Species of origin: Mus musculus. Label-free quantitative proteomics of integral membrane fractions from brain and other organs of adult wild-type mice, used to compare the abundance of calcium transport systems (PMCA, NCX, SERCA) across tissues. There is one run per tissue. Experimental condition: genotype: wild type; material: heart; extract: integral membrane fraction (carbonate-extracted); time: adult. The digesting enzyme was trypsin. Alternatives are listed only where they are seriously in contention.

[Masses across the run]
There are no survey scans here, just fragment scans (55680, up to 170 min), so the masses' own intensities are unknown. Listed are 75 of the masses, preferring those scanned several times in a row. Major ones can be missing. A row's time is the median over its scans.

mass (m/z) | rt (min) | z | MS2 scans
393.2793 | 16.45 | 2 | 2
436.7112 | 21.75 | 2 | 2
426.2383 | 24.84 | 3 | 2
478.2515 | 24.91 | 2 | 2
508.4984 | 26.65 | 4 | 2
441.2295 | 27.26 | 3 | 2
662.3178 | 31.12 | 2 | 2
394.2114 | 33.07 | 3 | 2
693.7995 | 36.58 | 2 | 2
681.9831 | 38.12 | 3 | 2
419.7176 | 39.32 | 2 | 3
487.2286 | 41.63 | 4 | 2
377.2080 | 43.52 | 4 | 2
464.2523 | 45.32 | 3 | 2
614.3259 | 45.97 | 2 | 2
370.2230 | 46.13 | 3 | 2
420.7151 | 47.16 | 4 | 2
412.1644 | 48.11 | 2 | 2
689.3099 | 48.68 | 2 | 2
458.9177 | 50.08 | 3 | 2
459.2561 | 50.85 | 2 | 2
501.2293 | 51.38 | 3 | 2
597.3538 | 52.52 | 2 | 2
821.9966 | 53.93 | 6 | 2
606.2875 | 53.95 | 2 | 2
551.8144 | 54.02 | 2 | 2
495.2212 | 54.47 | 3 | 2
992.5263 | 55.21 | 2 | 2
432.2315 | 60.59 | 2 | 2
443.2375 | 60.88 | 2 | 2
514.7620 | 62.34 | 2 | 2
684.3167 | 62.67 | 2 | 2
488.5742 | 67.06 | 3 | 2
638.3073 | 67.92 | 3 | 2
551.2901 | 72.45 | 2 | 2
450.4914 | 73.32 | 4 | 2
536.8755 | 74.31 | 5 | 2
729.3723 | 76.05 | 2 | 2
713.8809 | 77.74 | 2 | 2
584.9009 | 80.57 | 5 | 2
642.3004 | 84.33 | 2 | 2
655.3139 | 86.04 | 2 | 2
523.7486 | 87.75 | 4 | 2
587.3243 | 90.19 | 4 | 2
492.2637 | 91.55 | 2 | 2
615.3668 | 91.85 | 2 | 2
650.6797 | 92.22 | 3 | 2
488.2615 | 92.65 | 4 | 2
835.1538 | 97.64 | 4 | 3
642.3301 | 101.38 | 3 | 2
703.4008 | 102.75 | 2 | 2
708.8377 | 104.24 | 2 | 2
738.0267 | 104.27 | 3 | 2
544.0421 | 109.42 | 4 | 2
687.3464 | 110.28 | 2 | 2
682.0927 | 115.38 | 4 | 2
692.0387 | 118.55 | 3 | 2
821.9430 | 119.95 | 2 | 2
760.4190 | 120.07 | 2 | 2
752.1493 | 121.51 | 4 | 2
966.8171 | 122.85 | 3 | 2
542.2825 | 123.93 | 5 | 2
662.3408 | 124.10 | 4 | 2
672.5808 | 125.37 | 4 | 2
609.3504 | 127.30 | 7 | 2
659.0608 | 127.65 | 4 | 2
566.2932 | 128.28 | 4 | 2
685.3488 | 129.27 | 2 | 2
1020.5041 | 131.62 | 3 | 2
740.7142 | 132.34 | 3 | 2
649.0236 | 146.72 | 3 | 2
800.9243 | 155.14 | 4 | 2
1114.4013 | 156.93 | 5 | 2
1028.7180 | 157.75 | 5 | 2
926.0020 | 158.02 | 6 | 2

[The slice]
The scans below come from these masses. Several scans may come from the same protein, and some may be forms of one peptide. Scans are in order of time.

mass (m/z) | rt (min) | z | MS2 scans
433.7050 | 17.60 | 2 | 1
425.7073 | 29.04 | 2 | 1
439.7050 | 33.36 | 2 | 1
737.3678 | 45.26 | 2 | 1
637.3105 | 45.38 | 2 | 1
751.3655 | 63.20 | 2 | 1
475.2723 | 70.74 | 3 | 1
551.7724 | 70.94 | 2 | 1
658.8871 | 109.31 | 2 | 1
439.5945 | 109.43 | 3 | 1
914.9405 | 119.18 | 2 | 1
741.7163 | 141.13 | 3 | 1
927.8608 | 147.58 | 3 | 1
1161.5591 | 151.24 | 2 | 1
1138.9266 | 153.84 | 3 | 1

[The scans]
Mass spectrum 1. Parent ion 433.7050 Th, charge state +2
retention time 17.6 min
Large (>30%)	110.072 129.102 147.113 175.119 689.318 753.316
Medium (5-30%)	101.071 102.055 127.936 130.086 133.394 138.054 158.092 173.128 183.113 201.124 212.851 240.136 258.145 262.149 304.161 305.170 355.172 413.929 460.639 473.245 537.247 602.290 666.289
Labelled peaks: 175.119 is y(1) | 262.149 is y(2) | 537.247 is y(4) | 666.289 is y(5) | 753.316 is y(6) | 201.124 is b(2) | 158.092 is y(1)-NH3 | 473.245 is y(4)-CH4SO | 602.290 is y(5)-CH4SO | 689.318 is y(6)-CH4SO | 183.113 is b(2)-H2O | 173.128 is a(2) | 101.071 is Q immonium | 102.055 is E immonium
Peptide candidates: {"LSEQM(ox)SR": "99%"}
From: Protein-cysteine N-palmitoyltransferase HHAT-like protein (Hhatl, Q9D1G3)

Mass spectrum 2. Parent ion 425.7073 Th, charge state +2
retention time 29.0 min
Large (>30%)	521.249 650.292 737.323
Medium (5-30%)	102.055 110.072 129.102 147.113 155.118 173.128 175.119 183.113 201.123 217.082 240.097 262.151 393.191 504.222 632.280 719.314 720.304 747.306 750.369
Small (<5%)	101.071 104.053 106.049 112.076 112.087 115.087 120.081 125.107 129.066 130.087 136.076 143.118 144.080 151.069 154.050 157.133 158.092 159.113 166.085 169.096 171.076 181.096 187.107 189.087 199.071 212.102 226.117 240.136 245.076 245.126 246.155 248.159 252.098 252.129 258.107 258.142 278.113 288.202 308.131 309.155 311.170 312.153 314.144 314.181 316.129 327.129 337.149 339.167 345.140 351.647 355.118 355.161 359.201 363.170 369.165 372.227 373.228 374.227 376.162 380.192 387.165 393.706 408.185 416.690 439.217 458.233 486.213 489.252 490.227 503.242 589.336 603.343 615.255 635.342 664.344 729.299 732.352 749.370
Compared with scan 1, the neutral mass is about 16.00 Da lighter. The peaks in common include scan 1's b(2), y(1) and y(2). Moved by the same mass: scan 1's y(4) to 521.249, y(5) to 650.292, y(6) to 737.323.
Labelled peaks: 175.119 is y(1) | 262.151 is y(2) | 393.191 is y(3) | 521.249 is y(4) | 650.292 is y(5) | 737.323 is y(6) | 369.165 is y(6)++ | 201.123 is b(2) | 158.092 is y(1)-NH3 | 245.126 is y(2)-NH3 | 376.162 is y(3)-NH3 | 503.242 is y(4)-H2O | 504.222 is y(4)-NH3 | 632.280 is y(5)-H2O | 719.314 is y(6)-H2O | 720.304 is y(6)-NH3 | 183.113 is b(2)-H2O | 312.153 is b(3)-H2O | 173.128 is a(2) | 189.087 is internal SE-CO | 199.071 is internal SE-H2O | 217.082 is internal SE | 240.097 is internal EQ-H2O | 258.107 is internal EQ | 327.129 is internal SEQ-H2O | 345.140 is internal SEQ | 101.071 is Q immonium | 102.055 is E immonium | 104.053 is M immonium | 112.087 is R-NH3 immonium
Peptide candidates: {"LSEQMSR": "99%"}
From: Protein-cysteine N-palmitoyltransferase HHAT-like protein (Hhatl, Q9D1G3)

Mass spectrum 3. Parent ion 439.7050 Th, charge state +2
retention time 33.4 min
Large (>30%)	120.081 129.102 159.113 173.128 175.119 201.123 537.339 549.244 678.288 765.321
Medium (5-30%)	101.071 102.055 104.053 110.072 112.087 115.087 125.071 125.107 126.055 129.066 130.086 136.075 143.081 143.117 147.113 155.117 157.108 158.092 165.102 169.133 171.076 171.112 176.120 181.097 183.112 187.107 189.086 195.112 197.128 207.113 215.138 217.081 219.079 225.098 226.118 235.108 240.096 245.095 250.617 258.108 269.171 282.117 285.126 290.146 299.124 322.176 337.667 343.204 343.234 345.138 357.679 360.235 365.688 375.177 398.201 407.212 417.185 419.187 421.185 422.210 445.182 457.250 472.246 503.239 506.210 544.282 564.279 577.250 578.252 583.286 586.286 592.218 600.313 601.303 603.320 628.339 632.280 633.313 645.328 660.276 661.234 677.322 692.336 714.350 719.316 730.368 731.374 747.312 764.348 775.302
Compared with scan 2, the neutral mass is about 28.00 Da heavier. Shared peaks include scan 2's b(2) and y(1). Moved by the same mass: that scan's y(2) to 290.146, y(3) to 421.185, y(4) to 549.244, y(5) to 678.288, y(6) to 765.321.
Labelled peaks: 175.119 is y(1) | 290.146 is y(2) | 421.185 is y(3) | 549.244 is y(4) | 678.288 is y(5) | 765.321 is y(6) | 201.123 is b(2) | 157.108 is y(1)-H2O | 158.092 is y(1)-NH3 | 660.276 is y(5)-H2O | 747.312 is y(6)-H2O | 183.112 is b(2)-H2O | 173.128 is a(2) | 345.138 is internal SEQ | 101.071 is Q immonium | 102.055 is E immonium | 104.053 is M immonium | 112.087 is R-NH3 immonium | 176.120 is y(1) iso1
Peptide candidates: {"LSEQMS(fo)R": "90%"}
From: Protein-cysteine N-palmitoyltransferase HHAT-like protein (Hhatl, Q9D1G3)

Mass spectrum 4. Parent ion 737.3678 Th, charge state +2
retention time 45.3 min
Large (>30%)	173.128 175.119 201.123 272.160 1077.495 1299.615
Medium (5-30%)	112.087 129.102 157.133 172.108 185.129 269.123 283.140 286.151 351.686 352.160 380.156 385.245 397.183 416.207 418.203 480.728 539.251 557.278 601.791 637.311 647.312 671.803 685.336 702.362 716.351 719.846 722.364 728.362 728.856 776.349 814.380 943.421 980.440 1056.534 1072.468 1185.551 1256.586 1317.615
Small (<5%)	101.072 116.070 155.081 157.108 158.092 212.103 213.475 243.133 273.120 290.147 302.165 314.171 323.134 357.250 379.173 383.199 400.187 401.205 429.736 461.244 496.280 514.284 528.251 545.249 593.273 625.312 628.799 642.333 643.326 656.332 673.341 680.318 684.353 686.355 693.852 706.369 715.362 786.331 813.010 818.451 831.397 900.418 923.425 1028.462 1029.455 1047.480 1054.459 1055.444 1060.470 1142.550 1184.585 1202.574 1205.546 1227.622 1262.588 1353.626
Labelled peaks: 175.119 is y(1) | 290.147 is y(2) | 418.203 is y(3) | 702.362 is y(5) | 416.207 is y(6)++ | 480.728 is y(7)++ | 545.249 is y(8)++ | 1202.574 is y(9) | 601.791 is y(9)++ | 637.311 is y(10)++ | 693.852 is y(11)++ | 201.123 is b(2) | 272.160 is b(3) | 385.245 is b(4) | 514.284 is b(5) | 643.326 is b(6) | 1056.534 is b(9) | 1184.585 is b(10) | 1299.615 is b(11) | 157.108 is y(1)-H2O | 158.092 is y(1)-NH3 | 273.120 is y(2)-NH3 | 557.278 is y(4)-NH3 | 684.353 is y(5)-H2O | 685.336 is y(5)-NH3 | 814.380 is y(6)-NH3 | 943.421 is y(7)-NH3 | 1072.468 is y(8)-NH3 | 1185.551 is y(9)-NH3 | 593.273 is y(9)-NH3++ | 1256.586 is y(10)-NH3 | 628.799 is y(10)-NH3++ | 496.280 is b(5)-H2O | 625.312 is b(6)-H2O | 173.128 is a(2) | 357.250 is a(4) | 728.362 is precursor-H2O++ | 728.856 is precursor-NH3++ | 157.133 is internal LA-CO | 185.129 is internal LA | 243.133 is internal LE | 314.171 is internal ALE | 528.251 is internal QRQD | 101.072 is Q immonium | 112.087 is R-NH3 immonium
Peptide candidates: {"SLALEEEQRQDR": "99%"}
From: Protein-cysteine N-palmitoyltransferase HHAT-like protein (Hhatl, Q9D1G3)

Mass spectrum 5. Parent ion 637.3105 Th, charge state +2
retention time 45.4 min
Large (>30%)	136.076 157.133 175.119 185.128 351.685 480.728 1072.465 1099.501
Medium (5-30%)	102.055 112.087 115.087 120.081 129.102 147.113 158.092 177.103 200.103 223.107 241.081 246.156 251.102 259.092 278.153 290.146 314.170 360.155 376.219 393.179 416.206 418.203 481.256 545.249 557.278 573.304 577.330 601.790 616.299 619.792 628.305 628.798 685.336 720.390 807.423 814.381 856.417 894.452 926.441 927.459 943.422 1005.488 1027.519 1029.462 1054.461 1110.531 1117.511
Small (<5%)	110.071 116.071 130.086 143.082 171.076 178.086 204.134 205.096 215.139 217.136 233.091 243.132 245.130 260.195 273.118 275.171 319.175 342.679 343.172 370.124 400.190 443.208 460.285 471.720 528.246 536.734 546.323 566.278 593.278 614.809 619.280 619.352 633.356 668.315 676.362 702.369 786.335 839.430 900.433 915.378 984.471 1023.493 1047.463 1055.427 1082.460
Relative to scan 4, this peptide measures about 200.11 Da lighter. The peaks in common include scan 4's y(1), y(2), y(3), y(5), y(6)++, y(7)++, y(8)++ and y(9)++. Shifted by that mass: scan 4's b(4) to 185.128 (b(2) here), b(5) to 314.170 (b(3) here), b(6) to 443.208 (b(4) here), b(9) to 856.417 (b(7) here), b(10) to 984.471 (b(8) here).
Labelled peaks: 175.119 is y(1) | 290.146 is y(2) | 418.203 is y(3) | 702.369 is y(5) | 351.685 is y(5)++ | 416.206 is y(6)++ | 480.728 is y(7)++ | 545.249 is y(8)++ | 601.790 is y(9)++ | 185.128 is b(2) | 314.170 is b(3) | 443.208 is b(4) | 856.417 is b(7) | 984.471 is b(8) | 1099.501 is b(9) | 158.092 is y(1)-NH3 | 273.118 is y(2)-NH3 | 400.190 is y(3)-H2O | 557.278 is y(4)-NH3 | 685.336 is y(5)-NH3 | 342.679 is y(5)-H2O++ | 343.172 is y(5)-NH3++ | 814.381 is y(6)-NH3 | 943.422 is y(7)-NH3 | 471.720 is y(7)-H2O++ | 1072.465 is y(8)-NH3 | 536.734 is y(8)-NH3++ | 593.278 is y(9)-NH3++ | 157.133 is a(2) | 628.305 is precursor-H2O++ | 628.798 is precursor-NH3++ | 215.139 is internal LE-CO | 241.081 is internal EE-H2O | 243.132 is internal LE | 259.092 is internal EE | 102.055 is E immonium | 112.087 is R-NH3 immonium
Peptide candidates: {"ALEEEQRQDR": "99%"}
From: Protein-cysteine N-palmitoyltransferase HHAT-like protein (Hhatl, Q9D1G3)

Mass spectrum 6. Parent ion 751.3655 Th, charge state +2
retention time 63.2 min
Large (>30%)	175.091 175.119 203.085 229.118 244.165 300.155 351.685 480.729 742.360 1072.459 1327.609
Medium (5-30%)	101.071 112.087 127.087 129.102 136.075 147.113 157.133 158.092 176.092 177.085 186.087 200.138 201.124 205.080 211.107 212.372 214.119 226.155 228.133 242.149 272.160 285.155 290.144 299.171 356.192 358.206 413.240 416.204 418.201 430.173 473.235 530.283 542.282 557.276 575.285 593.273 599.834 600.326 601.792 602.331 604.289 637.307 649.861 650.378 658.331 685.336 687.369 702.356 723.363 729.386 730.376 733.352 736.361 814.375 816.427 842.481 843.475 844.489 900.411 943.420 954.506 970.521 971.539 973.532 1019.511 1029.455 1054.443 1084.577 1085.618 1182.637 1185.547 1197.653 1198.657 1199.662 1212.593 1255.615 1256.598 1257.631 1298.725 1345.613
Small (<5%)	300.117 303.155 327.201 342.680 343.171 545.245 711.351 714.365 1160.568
Compared with scan 4, this peptide measures about 28.00 Da heavier. The peaks in common include scan 4's y(2), y(3), y(5), y(6)++, y(7)++, y(8)++, y(9)++ and y(10)++. Shifted by that mass: scan 4's b(2) to 229.118, b(3) to 300.155, b(4) to 413.240, b(5) to 542.282, b(10) to 1212.593.
Labelled peaks: 175.119 is y(1) | 290.144 is y(2) | 418.201 is y(3) | 702.356 is y(5) | 416.204 is y(6)++ | 480.729 is y(7)++ | 545.245 is y(8)++ | 601.792 is y(9)++ | 637.307 is y(10)++ | 229.118 is b(2) | 300.155 is b(3) | 413.240 is b(4) | 542.282 is b(5) | 1212.593 is b(10) | 1327.609 is b(11) | 158.092 is y(1)-NH3 | 557.276 is y(4)-NH3 | 685.336 is y(5)-NH3 | 814.375 is y(6)-NH3 | 943.420 is y(7)-NH3 | 1072.459 is y(8)-NH3 | 1185.547 is y(9)-NH3 | 593.273 is y(9)-NH3++ | 1255.615 is y(10)-H2O | 1256.598 is y(10)-NH3 | 211.107 is b(2)-H2O | 201.124 is a(2) | 272.160 is a(3) | 742.360 is precursor-H2O++ | 101.071 is Q immonium | 112.087 is R-NH3 immonium
Peptide candidates: {"(fo)-SLALEEEQRQDR": "75%", "S(fo)LALEEEQRQDR": "15%"}
These differ only in where the modification sits.
From: Protein-cysteine N-palmitoyltransferase HHAT-like protein (Hhatl, Q9D1G3)

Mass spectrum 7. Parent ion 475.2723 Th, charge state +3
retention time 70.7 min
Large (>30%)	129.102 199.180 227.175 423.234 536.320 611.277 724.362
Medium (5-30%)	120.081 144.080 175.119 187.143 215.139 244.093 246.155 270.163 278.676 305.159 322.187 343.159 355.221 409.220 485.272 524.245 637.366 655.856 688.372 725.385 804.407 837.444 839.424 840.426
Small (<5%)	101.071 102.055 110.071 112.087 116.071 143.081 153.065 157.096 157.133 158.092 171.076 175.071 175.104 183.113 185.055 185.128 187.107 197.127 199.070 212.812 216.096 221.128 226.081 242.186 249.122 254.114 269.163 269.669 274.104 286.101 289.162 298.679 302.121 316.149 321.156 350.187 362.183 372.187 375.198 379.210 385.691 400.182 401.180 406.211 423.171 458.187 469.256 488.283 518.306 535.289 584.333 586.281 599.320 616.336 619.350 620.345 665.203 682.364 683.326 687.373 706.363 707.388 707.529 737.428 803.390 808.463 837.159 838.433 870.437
Labelled peaks: 175.119 is y(1) | 246.155 is y(2) | 375.198 is y(3) | 488.283 is y(4) | 616.336 is y(5) | 687.373 is y(6) | 620.345 is y(11)++ | 655.856 is y(12)++ | 185.128 is b(2) | 737.428 is b(7) | 808.463 is b(8) | 158.092 is y(1)-NH3 | 599.320 is y(5)-NH3 | 469.256 is y(9)-NH3++ | 157.133 is a(2) | 101.071 is Q immonium | 102.055 is E immonium | 112.087 is R-NH3 immonium
Peptide candidates: {"LAERGPLAQIEAR": "90%"}
From: Protein-cysteine N-palmitoyltransferase HHAT-like protein (Hhatl, Q9D1G3)
Probably mixed in: IKNEVDSTLTFR [z=3] - 242.186 is b(2) | 322.187 is y(2) | 423.234 is y(3) | 485.272 is b(4) | 536.320 is y(4) | 637.366 is y(5) | 839.424 is y(7)

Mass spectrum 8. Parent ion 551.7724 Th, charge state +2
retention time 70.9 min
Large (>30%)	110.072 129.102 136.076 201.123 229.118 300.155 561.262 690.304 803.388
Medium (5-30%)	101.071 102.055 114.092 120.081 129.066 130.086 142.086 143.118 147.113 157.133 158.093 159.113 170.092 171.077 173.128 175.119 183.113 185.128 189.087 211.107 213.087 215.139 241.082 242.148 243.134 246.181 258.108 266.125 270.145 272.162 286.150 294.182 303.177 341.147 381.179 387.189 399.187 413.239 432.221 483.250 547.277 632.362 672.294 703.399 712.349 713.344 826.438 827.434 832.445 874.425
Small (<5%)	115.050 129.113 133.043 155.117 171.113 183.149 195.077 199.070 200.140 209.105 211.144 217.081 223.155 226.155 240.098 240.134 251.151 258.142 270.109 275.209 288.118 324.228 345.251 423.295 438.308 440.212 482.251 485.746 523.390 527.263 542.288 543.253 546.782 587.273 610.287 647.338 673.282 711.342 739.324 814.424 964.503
Labelled peaks: 175.119 is y(1) | 303.177 is y(2) | 432.221 is y(3) | 561.262 is y(4) | 690.304 is y(5) | 803.388 is y(6) | 874.425 is y(7) | 229.118 is b(2) | 300.155 is b(3) | 413.239 is b(4) | 158.093 is y(1)-NH3 | 286.150 is y(2)-NH3 | 672.294 is y(5)-H2O | 673.282 is y(5)-NH3 | 485.746 is y(8)-NH3++ | 211.107 is b(2)-H2O | 201.123 is a(2) | 272.162 is a(3) | 543.253 is precursor-NH3++ | 157.133 is internal LA-CO | 185.128 is internal LA | 215.139 is internal LE-CO | 240.098 is internal EQ-H2O | 243.134 is internal LE | 258.108 is internal EQ | 101.071 is Q immonium | 102.055 is E immonium | 129.113 is R immonium
Peptide candidates: {"(fo)-SLALEEEQR": "75%", "S(fo)LALEEEQR": "15%"}
These differ only in where the modification sits.
From: Protein-cysteine N-palmitoyltransferase HHAT-like protein (Hhatl, Q9D1G3)

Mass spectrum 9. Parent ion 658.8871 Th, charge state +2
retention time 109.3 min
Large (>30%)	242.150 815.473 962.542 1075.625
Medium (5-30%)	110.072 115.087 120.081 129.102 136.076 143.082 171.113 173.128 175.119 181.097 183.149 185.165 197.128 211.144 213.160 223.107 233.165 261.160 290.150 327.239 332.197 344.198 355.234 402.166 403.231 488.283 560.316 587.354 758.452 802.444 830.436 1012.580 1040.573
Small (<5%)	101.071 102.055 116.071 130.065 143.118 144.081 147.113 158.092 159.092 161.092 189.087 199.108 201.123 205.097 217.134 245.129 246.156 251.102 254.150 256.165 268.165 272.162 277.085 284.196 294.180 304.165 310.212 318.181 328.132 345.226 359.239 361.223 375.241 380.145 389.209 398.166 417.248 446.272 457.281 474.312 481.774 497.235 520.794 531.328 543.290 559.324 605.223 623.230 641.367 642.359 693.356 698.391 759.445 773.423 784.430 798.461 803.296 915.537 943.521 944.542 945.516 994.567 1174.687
Labelled peaks: 175.119 is y(1) | 246.156 is y(2) | 345.226 is y(3) | 446.272 is y(4) | 560.316 is y(5) | 758.452 is y(7) | 815.473 is y(8) | 962.542 is y(9) | 481.774 is y(9)++ | 1075.625 is y(10) | 1174.687 is y(11) | 143.082 is b(2) | 242.150 is b(3) | 355.234 is b(4) | 559.324 is b(6) | 158.092 is y(1)-NH3 | 543.290 is y(5)-NH3 | 641.367 is y(6)-H2O | 642.359 is y(6)-NH3 | 945.516 is y(9)-NH3 | 115.087 is a(2) | 327.239 is a(4) | 531.328 is a(6) | 143.118 is internal AV-CO | 171.113 is internal AV | 173.128 is internal TV-CO | 185.165 is internal VL-CO | 201.123 is internal TV | 205.097 is internal FG | 213.160 is internal VL | 233.165 is internal LF-CO | 254.150 is internal TVA-H2O | 256.165 is internal GVV | 261.160 is internal LF | 272.162 is internal TVA | 284.196 is internal AVL | 304.165 is internal FGV | 318.181 is internal LFG | 403.231 is internal FGVV | 417.248 is internal VLFG | 120.081 is F immonium
Peptide candidates: {"AAVLFGVVNTVAR": "99%"}
From: Protein-cysteine N-palmitoyltransferase HHAT-like protein (Hhatl, Q9D1G3)

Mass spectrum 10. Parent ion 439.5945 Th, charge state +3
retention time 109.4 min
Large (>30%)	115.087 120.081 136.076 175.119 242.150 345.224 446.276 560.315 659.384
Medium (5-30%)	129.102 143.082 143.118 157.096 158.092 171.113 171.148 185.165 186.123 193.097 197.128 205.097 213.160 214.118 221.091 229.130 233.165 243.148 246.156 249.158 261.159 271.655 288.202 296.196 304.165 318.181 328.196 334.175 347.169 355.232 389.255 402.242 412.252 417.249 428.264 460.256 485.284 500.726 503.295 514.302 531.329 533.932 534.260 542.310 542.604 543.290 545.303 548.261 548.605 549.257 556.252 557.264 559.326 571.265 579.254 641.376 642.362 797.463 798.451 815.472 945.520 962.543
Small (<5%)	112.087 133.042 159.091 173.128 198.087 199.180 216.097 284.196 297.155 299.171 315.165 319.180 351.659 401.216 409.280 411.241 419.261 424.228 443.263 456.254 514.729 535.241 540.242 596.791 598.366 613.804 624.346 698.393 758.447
Same neutral mass as scan 9, in a different charge state and at about the same time. Shared peaks include that scan's y(1), y(2), y(3), y(4), y(5), y(7), y(8) and y(9).
Labelled peaks: 175.119 is y(1) | 246.156 is y(2) | 345.224 is y(3) | 446.276 is y(4) | 560.315 is y(5) | 659.384 is y(6) | 758.447 is y(7) | 815.472 is y(8) | 962.543 is y(9) | 143.082 is b(2) | 242.150 is b(3) | 355.232 is b(4) | 559.326 is b(6) | 158.092 is y(1)-NH3 | 229.130 is y(2)-NH3 | 328.196 is y(3)-NH3 | 428.264 is y(4)-H2O | 542.310 is y(5)-H2O | 543.290 is y(5)-NH3 | 271.655 is y(5)-H2O++ | 641.376 is y(6)-H2O | 642.362 is y(6)-NH3 | 797.463 is y(8)-H2O | 798.451 is y(8)-NH3 | 945.520 is y(9)-NH3 | 115.087 is a(2) | 531.329 is a(6) | 129.102 is internal GV-CO | 143.118 is internal AV-CO | 157.096 is internal GV | 171.113 is internal AV | 185.165 is internal VL-CO | 186.123 is internal VN-CO | 198.087 is internal NT-H2O | 205.097 is internal FG | 213.160 is internal VL | 214.118 is internal VN | 216.097 is internal NT | 233.165 is internal LF-CO | 261.159 is internal LF | 284.196 is internal AVL | 297.155 is internal VNT-H2O | 304.165 is internal FGV | 315.165 is internal VNT | 318.181 is internal LFG | 417.249 is internal VLFG | 112.087 is R-NH3 immonium | 120.081 is F immonium
Peptide candidates: {"AAVLFGVVNTVAR": "99%"}
From: Protein-cysteine N-palmitoyltransferase HHAT-like protein (Hhatl, Q9D1G3)

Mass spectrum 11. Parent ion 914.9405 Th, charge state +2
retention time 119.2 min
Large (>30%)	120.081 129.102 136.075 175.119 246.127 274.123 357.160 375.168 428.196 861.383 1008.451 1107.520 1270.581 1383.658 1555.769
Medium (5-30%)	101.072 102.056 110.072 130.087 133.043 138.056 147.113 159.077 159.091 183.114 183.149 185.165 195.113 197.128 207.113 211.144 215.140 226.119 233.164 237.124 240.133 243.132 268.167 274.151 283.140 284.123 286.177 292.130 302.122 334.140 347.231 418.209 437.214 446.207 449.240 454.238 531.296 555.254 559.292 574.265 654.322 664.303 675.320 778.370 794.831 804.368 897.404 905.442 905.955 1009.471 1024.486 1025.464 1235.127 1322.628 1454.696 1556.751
Labelled peaks: 175.119 is y(1) | 437.214 is y(3) | 574.265 is y(4) | 675.320 is y(5) | 804.368 is y(6) | 861.383 is y(7) | 1008.451 is y(8) | 1107.520 is y(9) | 1270.581 is y(10) | 1383.658 is y(11) | 1454.696 is y(12) | 1555.769 is y(13) | 778.370 is y(13)++ | 274.123 is b(2) | 375.168 is b(3) | 446.207 is b(4) | 559.292 is b(5) | 357.160 is b(3)-H2O | 428.196 is b(4)-H2O | 133.043 is a(1) | 246.127 is a(2) | 418.209 is a(4) | 531.296 is a(5) | 197.128 is internal IT-H2O | 215.140 is internal IT | 268.167 is internal ITA-H2O | 286.177 is internal ITA | 334.140 is internal FGE | 449.240 is internal TALY | 102.056 is E immonium | 110.072 is H immonium | 120.081 is F immonium | 136.075 is Y immonium
Peptide candidates: {"C(cam)ITALYVFGETHFDR": "99%"}
From: Protein-cysteine N-palmitoyltransferase HHAT-like protein (Hhatl, Q9D1G3)

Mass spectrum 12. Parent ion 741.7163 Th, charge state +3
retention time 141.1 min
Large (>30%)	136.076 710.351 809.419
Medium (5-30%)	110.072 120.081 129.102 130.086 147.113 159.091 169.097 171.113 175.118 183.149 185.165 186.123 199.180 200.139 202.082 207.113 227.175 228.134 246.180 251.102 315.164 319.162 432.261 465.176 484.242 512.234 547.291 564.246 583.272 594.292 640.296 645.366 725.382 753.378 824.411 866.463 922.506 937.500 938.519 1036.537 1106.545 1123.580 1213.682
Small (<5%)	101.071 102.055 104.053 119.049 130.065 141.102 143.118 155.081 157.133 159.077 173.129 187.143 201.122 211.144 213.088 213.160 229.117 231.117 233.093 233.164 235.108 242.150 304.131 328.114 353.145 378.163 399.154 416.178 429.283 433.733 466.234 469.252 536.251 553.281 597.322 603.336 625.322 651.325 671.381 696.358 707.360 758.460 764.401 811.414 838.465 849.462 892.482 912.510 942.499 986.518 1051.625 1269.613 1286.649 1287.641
Labelled peaks: 147.113 is y(1) | 246.180 is y(2) | 432.261 is y(3) | 547.291 is y(4) | 710.351 is y(5) | 809.419 is y(6) | 922.506 is y(7) | 1036.537 is y(8) | 1123.580 is y(9) | 1286.649 is y(10) | 764.401 is y(13)++ | 211.144 is b(2) | 512.234 is b(5) | 625.322 is b(6) | 696.358 is b(7) | 753.378 is b(8) | 866.463 is b(9) | 937.500 is b(10) | 129.102 is y(1)-H2O | 130.086 is y(1)-NH3 | 1106.545 is y(9)-NH3 | 1269.613 is y(10)-NH3 | 183.149 is a(2) | 484.242 is a(5) | 597.322 is a(6) | 725.382 is a(8) | 838.465 is a(9) | 143.118 is internal GL-CO | 171.113 is internal GL | 185.165 is internal LV-CO | 200.139 is internal NL-CO | 202.082 is internal SN | 207.113 is internal AY-CO | 213.088 is internal PD | 213.160 is internal LV | 228.134 is internal NL | 233.093 is internal YS-H2O | 235.108 is internal AY | 242.150 is internal LAG | 251.102 is internal YS | 315.164 is internal SNL | 328.114 is internal PDS(fo) | 378.163 is internal VYD | 399.154 is internal PDS(fo)A | 465.176 is internal YDW | 564.246 is internal VYDW | 583.272 is internal PDS(fo)ALA | 136.076 is Y immonium | 159.091 is W immonium | 1287.641 is y(10) iso1
Peptide candidates: {"LPDS(fo)ALAGLAYSNLVYDWVK": "50%", "(fo)-LPDSALAGLAYSNLVYDWVK": "15%"}
These differ only in where the modification sits.
From: Protein-cysteine N-palmitoyltransferase HHAT-like protein (Hhatl, Q9D1G3), if the peptide is right

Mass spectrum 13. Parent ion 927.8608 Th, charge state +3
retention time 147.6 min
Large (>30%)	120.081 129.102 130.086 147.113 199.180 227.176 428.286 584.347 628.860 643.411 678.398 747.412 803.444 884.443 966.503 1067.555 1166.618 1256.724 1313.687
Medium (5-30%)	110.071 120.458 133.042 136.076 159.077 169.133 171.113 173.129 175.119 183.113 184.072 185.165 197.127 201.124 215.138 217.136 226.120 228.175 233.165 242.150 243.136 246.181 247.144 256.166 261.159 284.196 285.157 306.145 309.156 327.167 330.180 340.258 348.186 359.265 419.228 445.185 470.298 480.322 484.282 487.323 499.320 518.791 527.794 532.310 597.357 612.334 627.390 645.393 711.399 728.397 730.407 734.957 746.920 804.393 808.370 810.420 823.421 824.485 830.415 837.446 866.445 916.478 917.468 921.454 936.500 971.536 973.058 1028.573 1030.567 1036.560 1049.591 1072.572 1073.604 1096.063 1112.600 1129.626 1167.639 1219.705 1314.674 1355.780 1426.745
Labelled peaks: 147.113 is y(1) | 246.181 is y(2) | 359.265 is y(3) | 487.323 is y(4) | 643.411 is y(6) | 803.444 is y(7) | 966.503 is y(8) | 1067.555 is y(9) | 1166.618 is y(10) | 1313.687 is y(11) | 227.176 is b(2) | 340.258 is b(3) | 645.393 is b(6) | 1256.724 is b(12) | 1355.780 is b(13) | 129.102 is y(1)-H2O | 130.086 is y(1)-NH3 | 470.298 is y(4)-NH3 | 480.322 is b(5)-H2O | 627.390 is b(6)-H2O | 199.180 is a(2) | 159.077 is internal TG | 171.113 is internal AV | 173.129 is internal VT-CO | 183.113 is internal VT-H2O | 197.127 is internal LT-H2O | 201.124 is internal VT | 215.138 is internal LT | 226.120 is internal PQ | 233.165 is internal LF-CO | 242.150 is internal QL | 247.144 is internal FV | 261.159 is internal LF | 284.196 is internal LAV | 285.157 is internal GVQ | 306.145 is internal TGF | 309.156 is internal PQT-H2O | 327.167 is internal PQT | 419.228 is internal LTGF | 445.185 is internal C(cam)GVQ | 612.334 is internal PQTTLA | 120.081 is F immonium | 133.042 is C(cam) immonium | 136.076 is Y immonium
Peptide candidates: {"LILTGFPQTTLAVLFVTYC(cam)GVQLVK": "99%"}
From: Protein-cysteine N-palmitoyltransferase HHAT-like protein (Hhatl, Q9D1G3)

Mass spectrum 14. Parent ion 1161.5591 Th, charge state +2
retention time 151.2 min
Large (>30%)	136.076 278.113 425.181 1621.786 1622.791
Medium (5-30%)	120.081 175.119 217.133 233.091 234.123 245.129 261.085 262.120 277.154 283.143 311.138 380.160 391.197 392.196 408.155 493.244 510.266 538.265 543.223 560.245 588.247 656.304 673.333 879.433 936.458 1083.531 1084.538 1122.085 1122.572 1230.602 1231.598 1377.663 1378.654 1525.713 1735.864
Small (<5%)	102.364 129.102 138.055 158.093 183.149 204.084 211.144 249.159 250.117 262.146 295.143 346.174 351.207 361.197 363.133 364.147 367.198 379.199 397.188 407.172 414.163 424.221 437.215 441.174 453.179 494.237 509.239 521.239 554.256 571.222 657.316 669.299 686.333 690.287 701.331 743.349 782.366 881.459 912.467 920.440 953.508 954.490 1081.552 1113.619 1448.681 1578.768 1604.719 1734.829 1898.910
Labelled peaks: 175.119 is y(1) | 437.215 is y(3) | 538.265 is y(4) | 669.299 is y(5) | 879.433 is y(7) | 936.458 is y(8) | 1083.531 is y(9) | 1230.602 is y(10) | 1377.663 is y(11) | 1621.786 is y(13) | 278.113 is b(2) | 425.181 is b(3) | 588.247 is b(4) | 701.331 is b(5) | 158.093 is y(1)-NH3 | 521.239 is y(4)-NH3 | 261.085 is b(2)-NH3 | 407.172 is b(3)-H2O | 408.155 is b(3)-NH3 | 571.222 is b(4)-NH3 | 250.117 is a(2) | 397.188 is a(3) | 673.333 is a(5) | 183.149 is internal LP-CO | 211.144 is internal LP | 217.133 is internal PF-CO | 234.123 is internal NF-CO | 245.129 is internal PF | 249.159 is internal YL-CO | 262.120 is internal NF | 277.154 is internal YL | 283.143 is internal FY-CO | 295.143 is internal FF | 311.138 is internal FY | 364.147 is internal TFD | 392.196 is internal PFF | 424.221 is internal FYL | 493.244 is internal IMTF | 686.333 is internal PFFFF | 120.081 is F immonium | 136.076 is Y immonium | 1084.538 is y(9) iso1 | 1231.598 is y(10) iso1
Peptide candidates: {"YNFYLPFFFFGPIMTFDR": "99%"}
From: Protein-cysteine N-palmitoyltransferase HHAT-like protein (Hhatl, Q9D1G3)

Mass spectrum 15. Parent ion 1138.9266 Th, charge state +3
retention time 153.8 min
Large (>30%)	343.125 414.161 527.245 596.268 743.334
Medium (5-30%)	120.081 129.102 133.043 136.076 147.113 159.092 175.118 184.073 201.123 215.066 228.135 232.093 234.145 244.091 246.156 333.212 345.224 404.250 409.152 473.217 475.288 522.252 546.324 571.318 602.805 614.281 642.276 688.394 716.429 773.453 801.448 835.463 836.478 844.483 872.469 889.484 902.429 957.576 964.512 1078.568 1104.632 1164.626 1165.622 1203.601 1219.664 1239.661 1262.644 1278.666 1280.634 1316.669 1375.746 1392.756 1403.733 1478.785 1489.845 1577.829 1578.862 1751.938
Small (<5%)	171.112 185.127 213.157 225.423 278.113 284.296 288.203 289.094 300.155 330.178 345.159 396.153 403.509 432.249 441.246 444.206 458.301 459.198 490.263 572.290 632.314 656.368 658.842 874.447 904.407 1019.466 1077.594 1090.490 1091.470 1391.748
Labelled peaks: 175.118 is y(1) | 246.156 is y(2) | 345.224 is y(3) | 458.301 is y(4) | 688.394 is y(6) | 835.463 is y(7) | 964.512 is y(8) | 1077.594 is y(9) | 1164.626 is y(10) | 1278.666 is y(11) | 1391.748 is y(12) | 1478.785 is y(13) | 1577.829 is y(14) | 185.127 is b(2) | 345.159 is b(3) | 473.217 is b(5) | 572.290 is b(6) | 1019.466 is b(9) | 1203.601 is b(11) | 1316.669 is b(12) | 228.135 is internal GAV | 289.094 is internal C(cam)GA | 409.152 is internal MYN | 444.206 is internal NSLE | 490.263 is internal YNLV | 120.081 is F immonium | 133.043 is C(cam) immonium | 136.076 is Y immonium | 159.092 is W immonium | 1165.622 is y(10) iso1 | 1392.756 is y(12) iso1
Peptide candidates: {"ALC(cam)GAVNFWAIIMYNLVSLNSLEFTELVAR": "99%"}
From: Protein-cysteine N-palmitoyltransferase HHAT-like protein (Hhatl, Q9D1G3)

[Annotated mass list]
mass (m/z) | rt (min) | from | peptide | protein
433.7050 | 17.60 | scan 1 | LSEQM(ox)SR | Hhatl
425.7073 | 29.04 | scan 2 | LSEQMSR | Hhatl
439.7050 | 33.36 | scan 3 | LSEQMS(fo)R | Hhatl
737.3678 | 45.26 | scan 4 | SLALEEEQRQDR | Hhatl
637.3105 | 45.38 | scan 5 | ALEEEQRQDR | Hhatl
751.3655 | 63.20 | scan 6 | (fo)-SLALEEEQRQDR (site uncertain) | Hhatl
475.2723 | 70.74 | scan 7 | LAERGPLAQIEAR | Hhatl
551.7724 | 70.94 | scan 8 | (fo)-SLALEEEQR (site uncertain) | Hhatl
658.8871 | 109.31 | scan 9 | AAVLFGVVNTVAR | Hhatl
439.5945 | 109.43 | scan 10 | AAVLFGVVNTVAR | Hhatl
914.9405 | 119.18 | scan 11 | C(cam)ITALYVFGETHFDR | Hhatl
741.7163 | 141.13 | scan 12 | LPDS(fo)ALAGLAYSNLVYDWVK (uncertain) | Hhatl, if the peptide is right
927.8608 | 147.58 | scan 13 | LILTGFPQTTLAVLFVTYC(cam)GVQLVK | Hhatl
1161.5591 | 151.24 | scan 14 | YNFYLPFFFFGPIMTFDR | Hhatl
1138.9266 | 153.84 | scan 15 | ALC(cam)GAVNFWAIIMYNLVSLNSLEFTELVAR | Hhatl

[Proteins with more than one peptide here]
- Scans 1, 2, 3, 4, 5, 6, 7, 8, 9, 10, 11, 13, 14 and 15: 10 peptides of Protein-cysteine N-palmitoyltransferase HHAT-like protein (Hhatl, Q9D1G3). These scans cover residues 210-227, 302-314, 326-340, 405-424, 428-457, 459-483 and 488-499 of its 503 residues. Scan 12 may belong here too.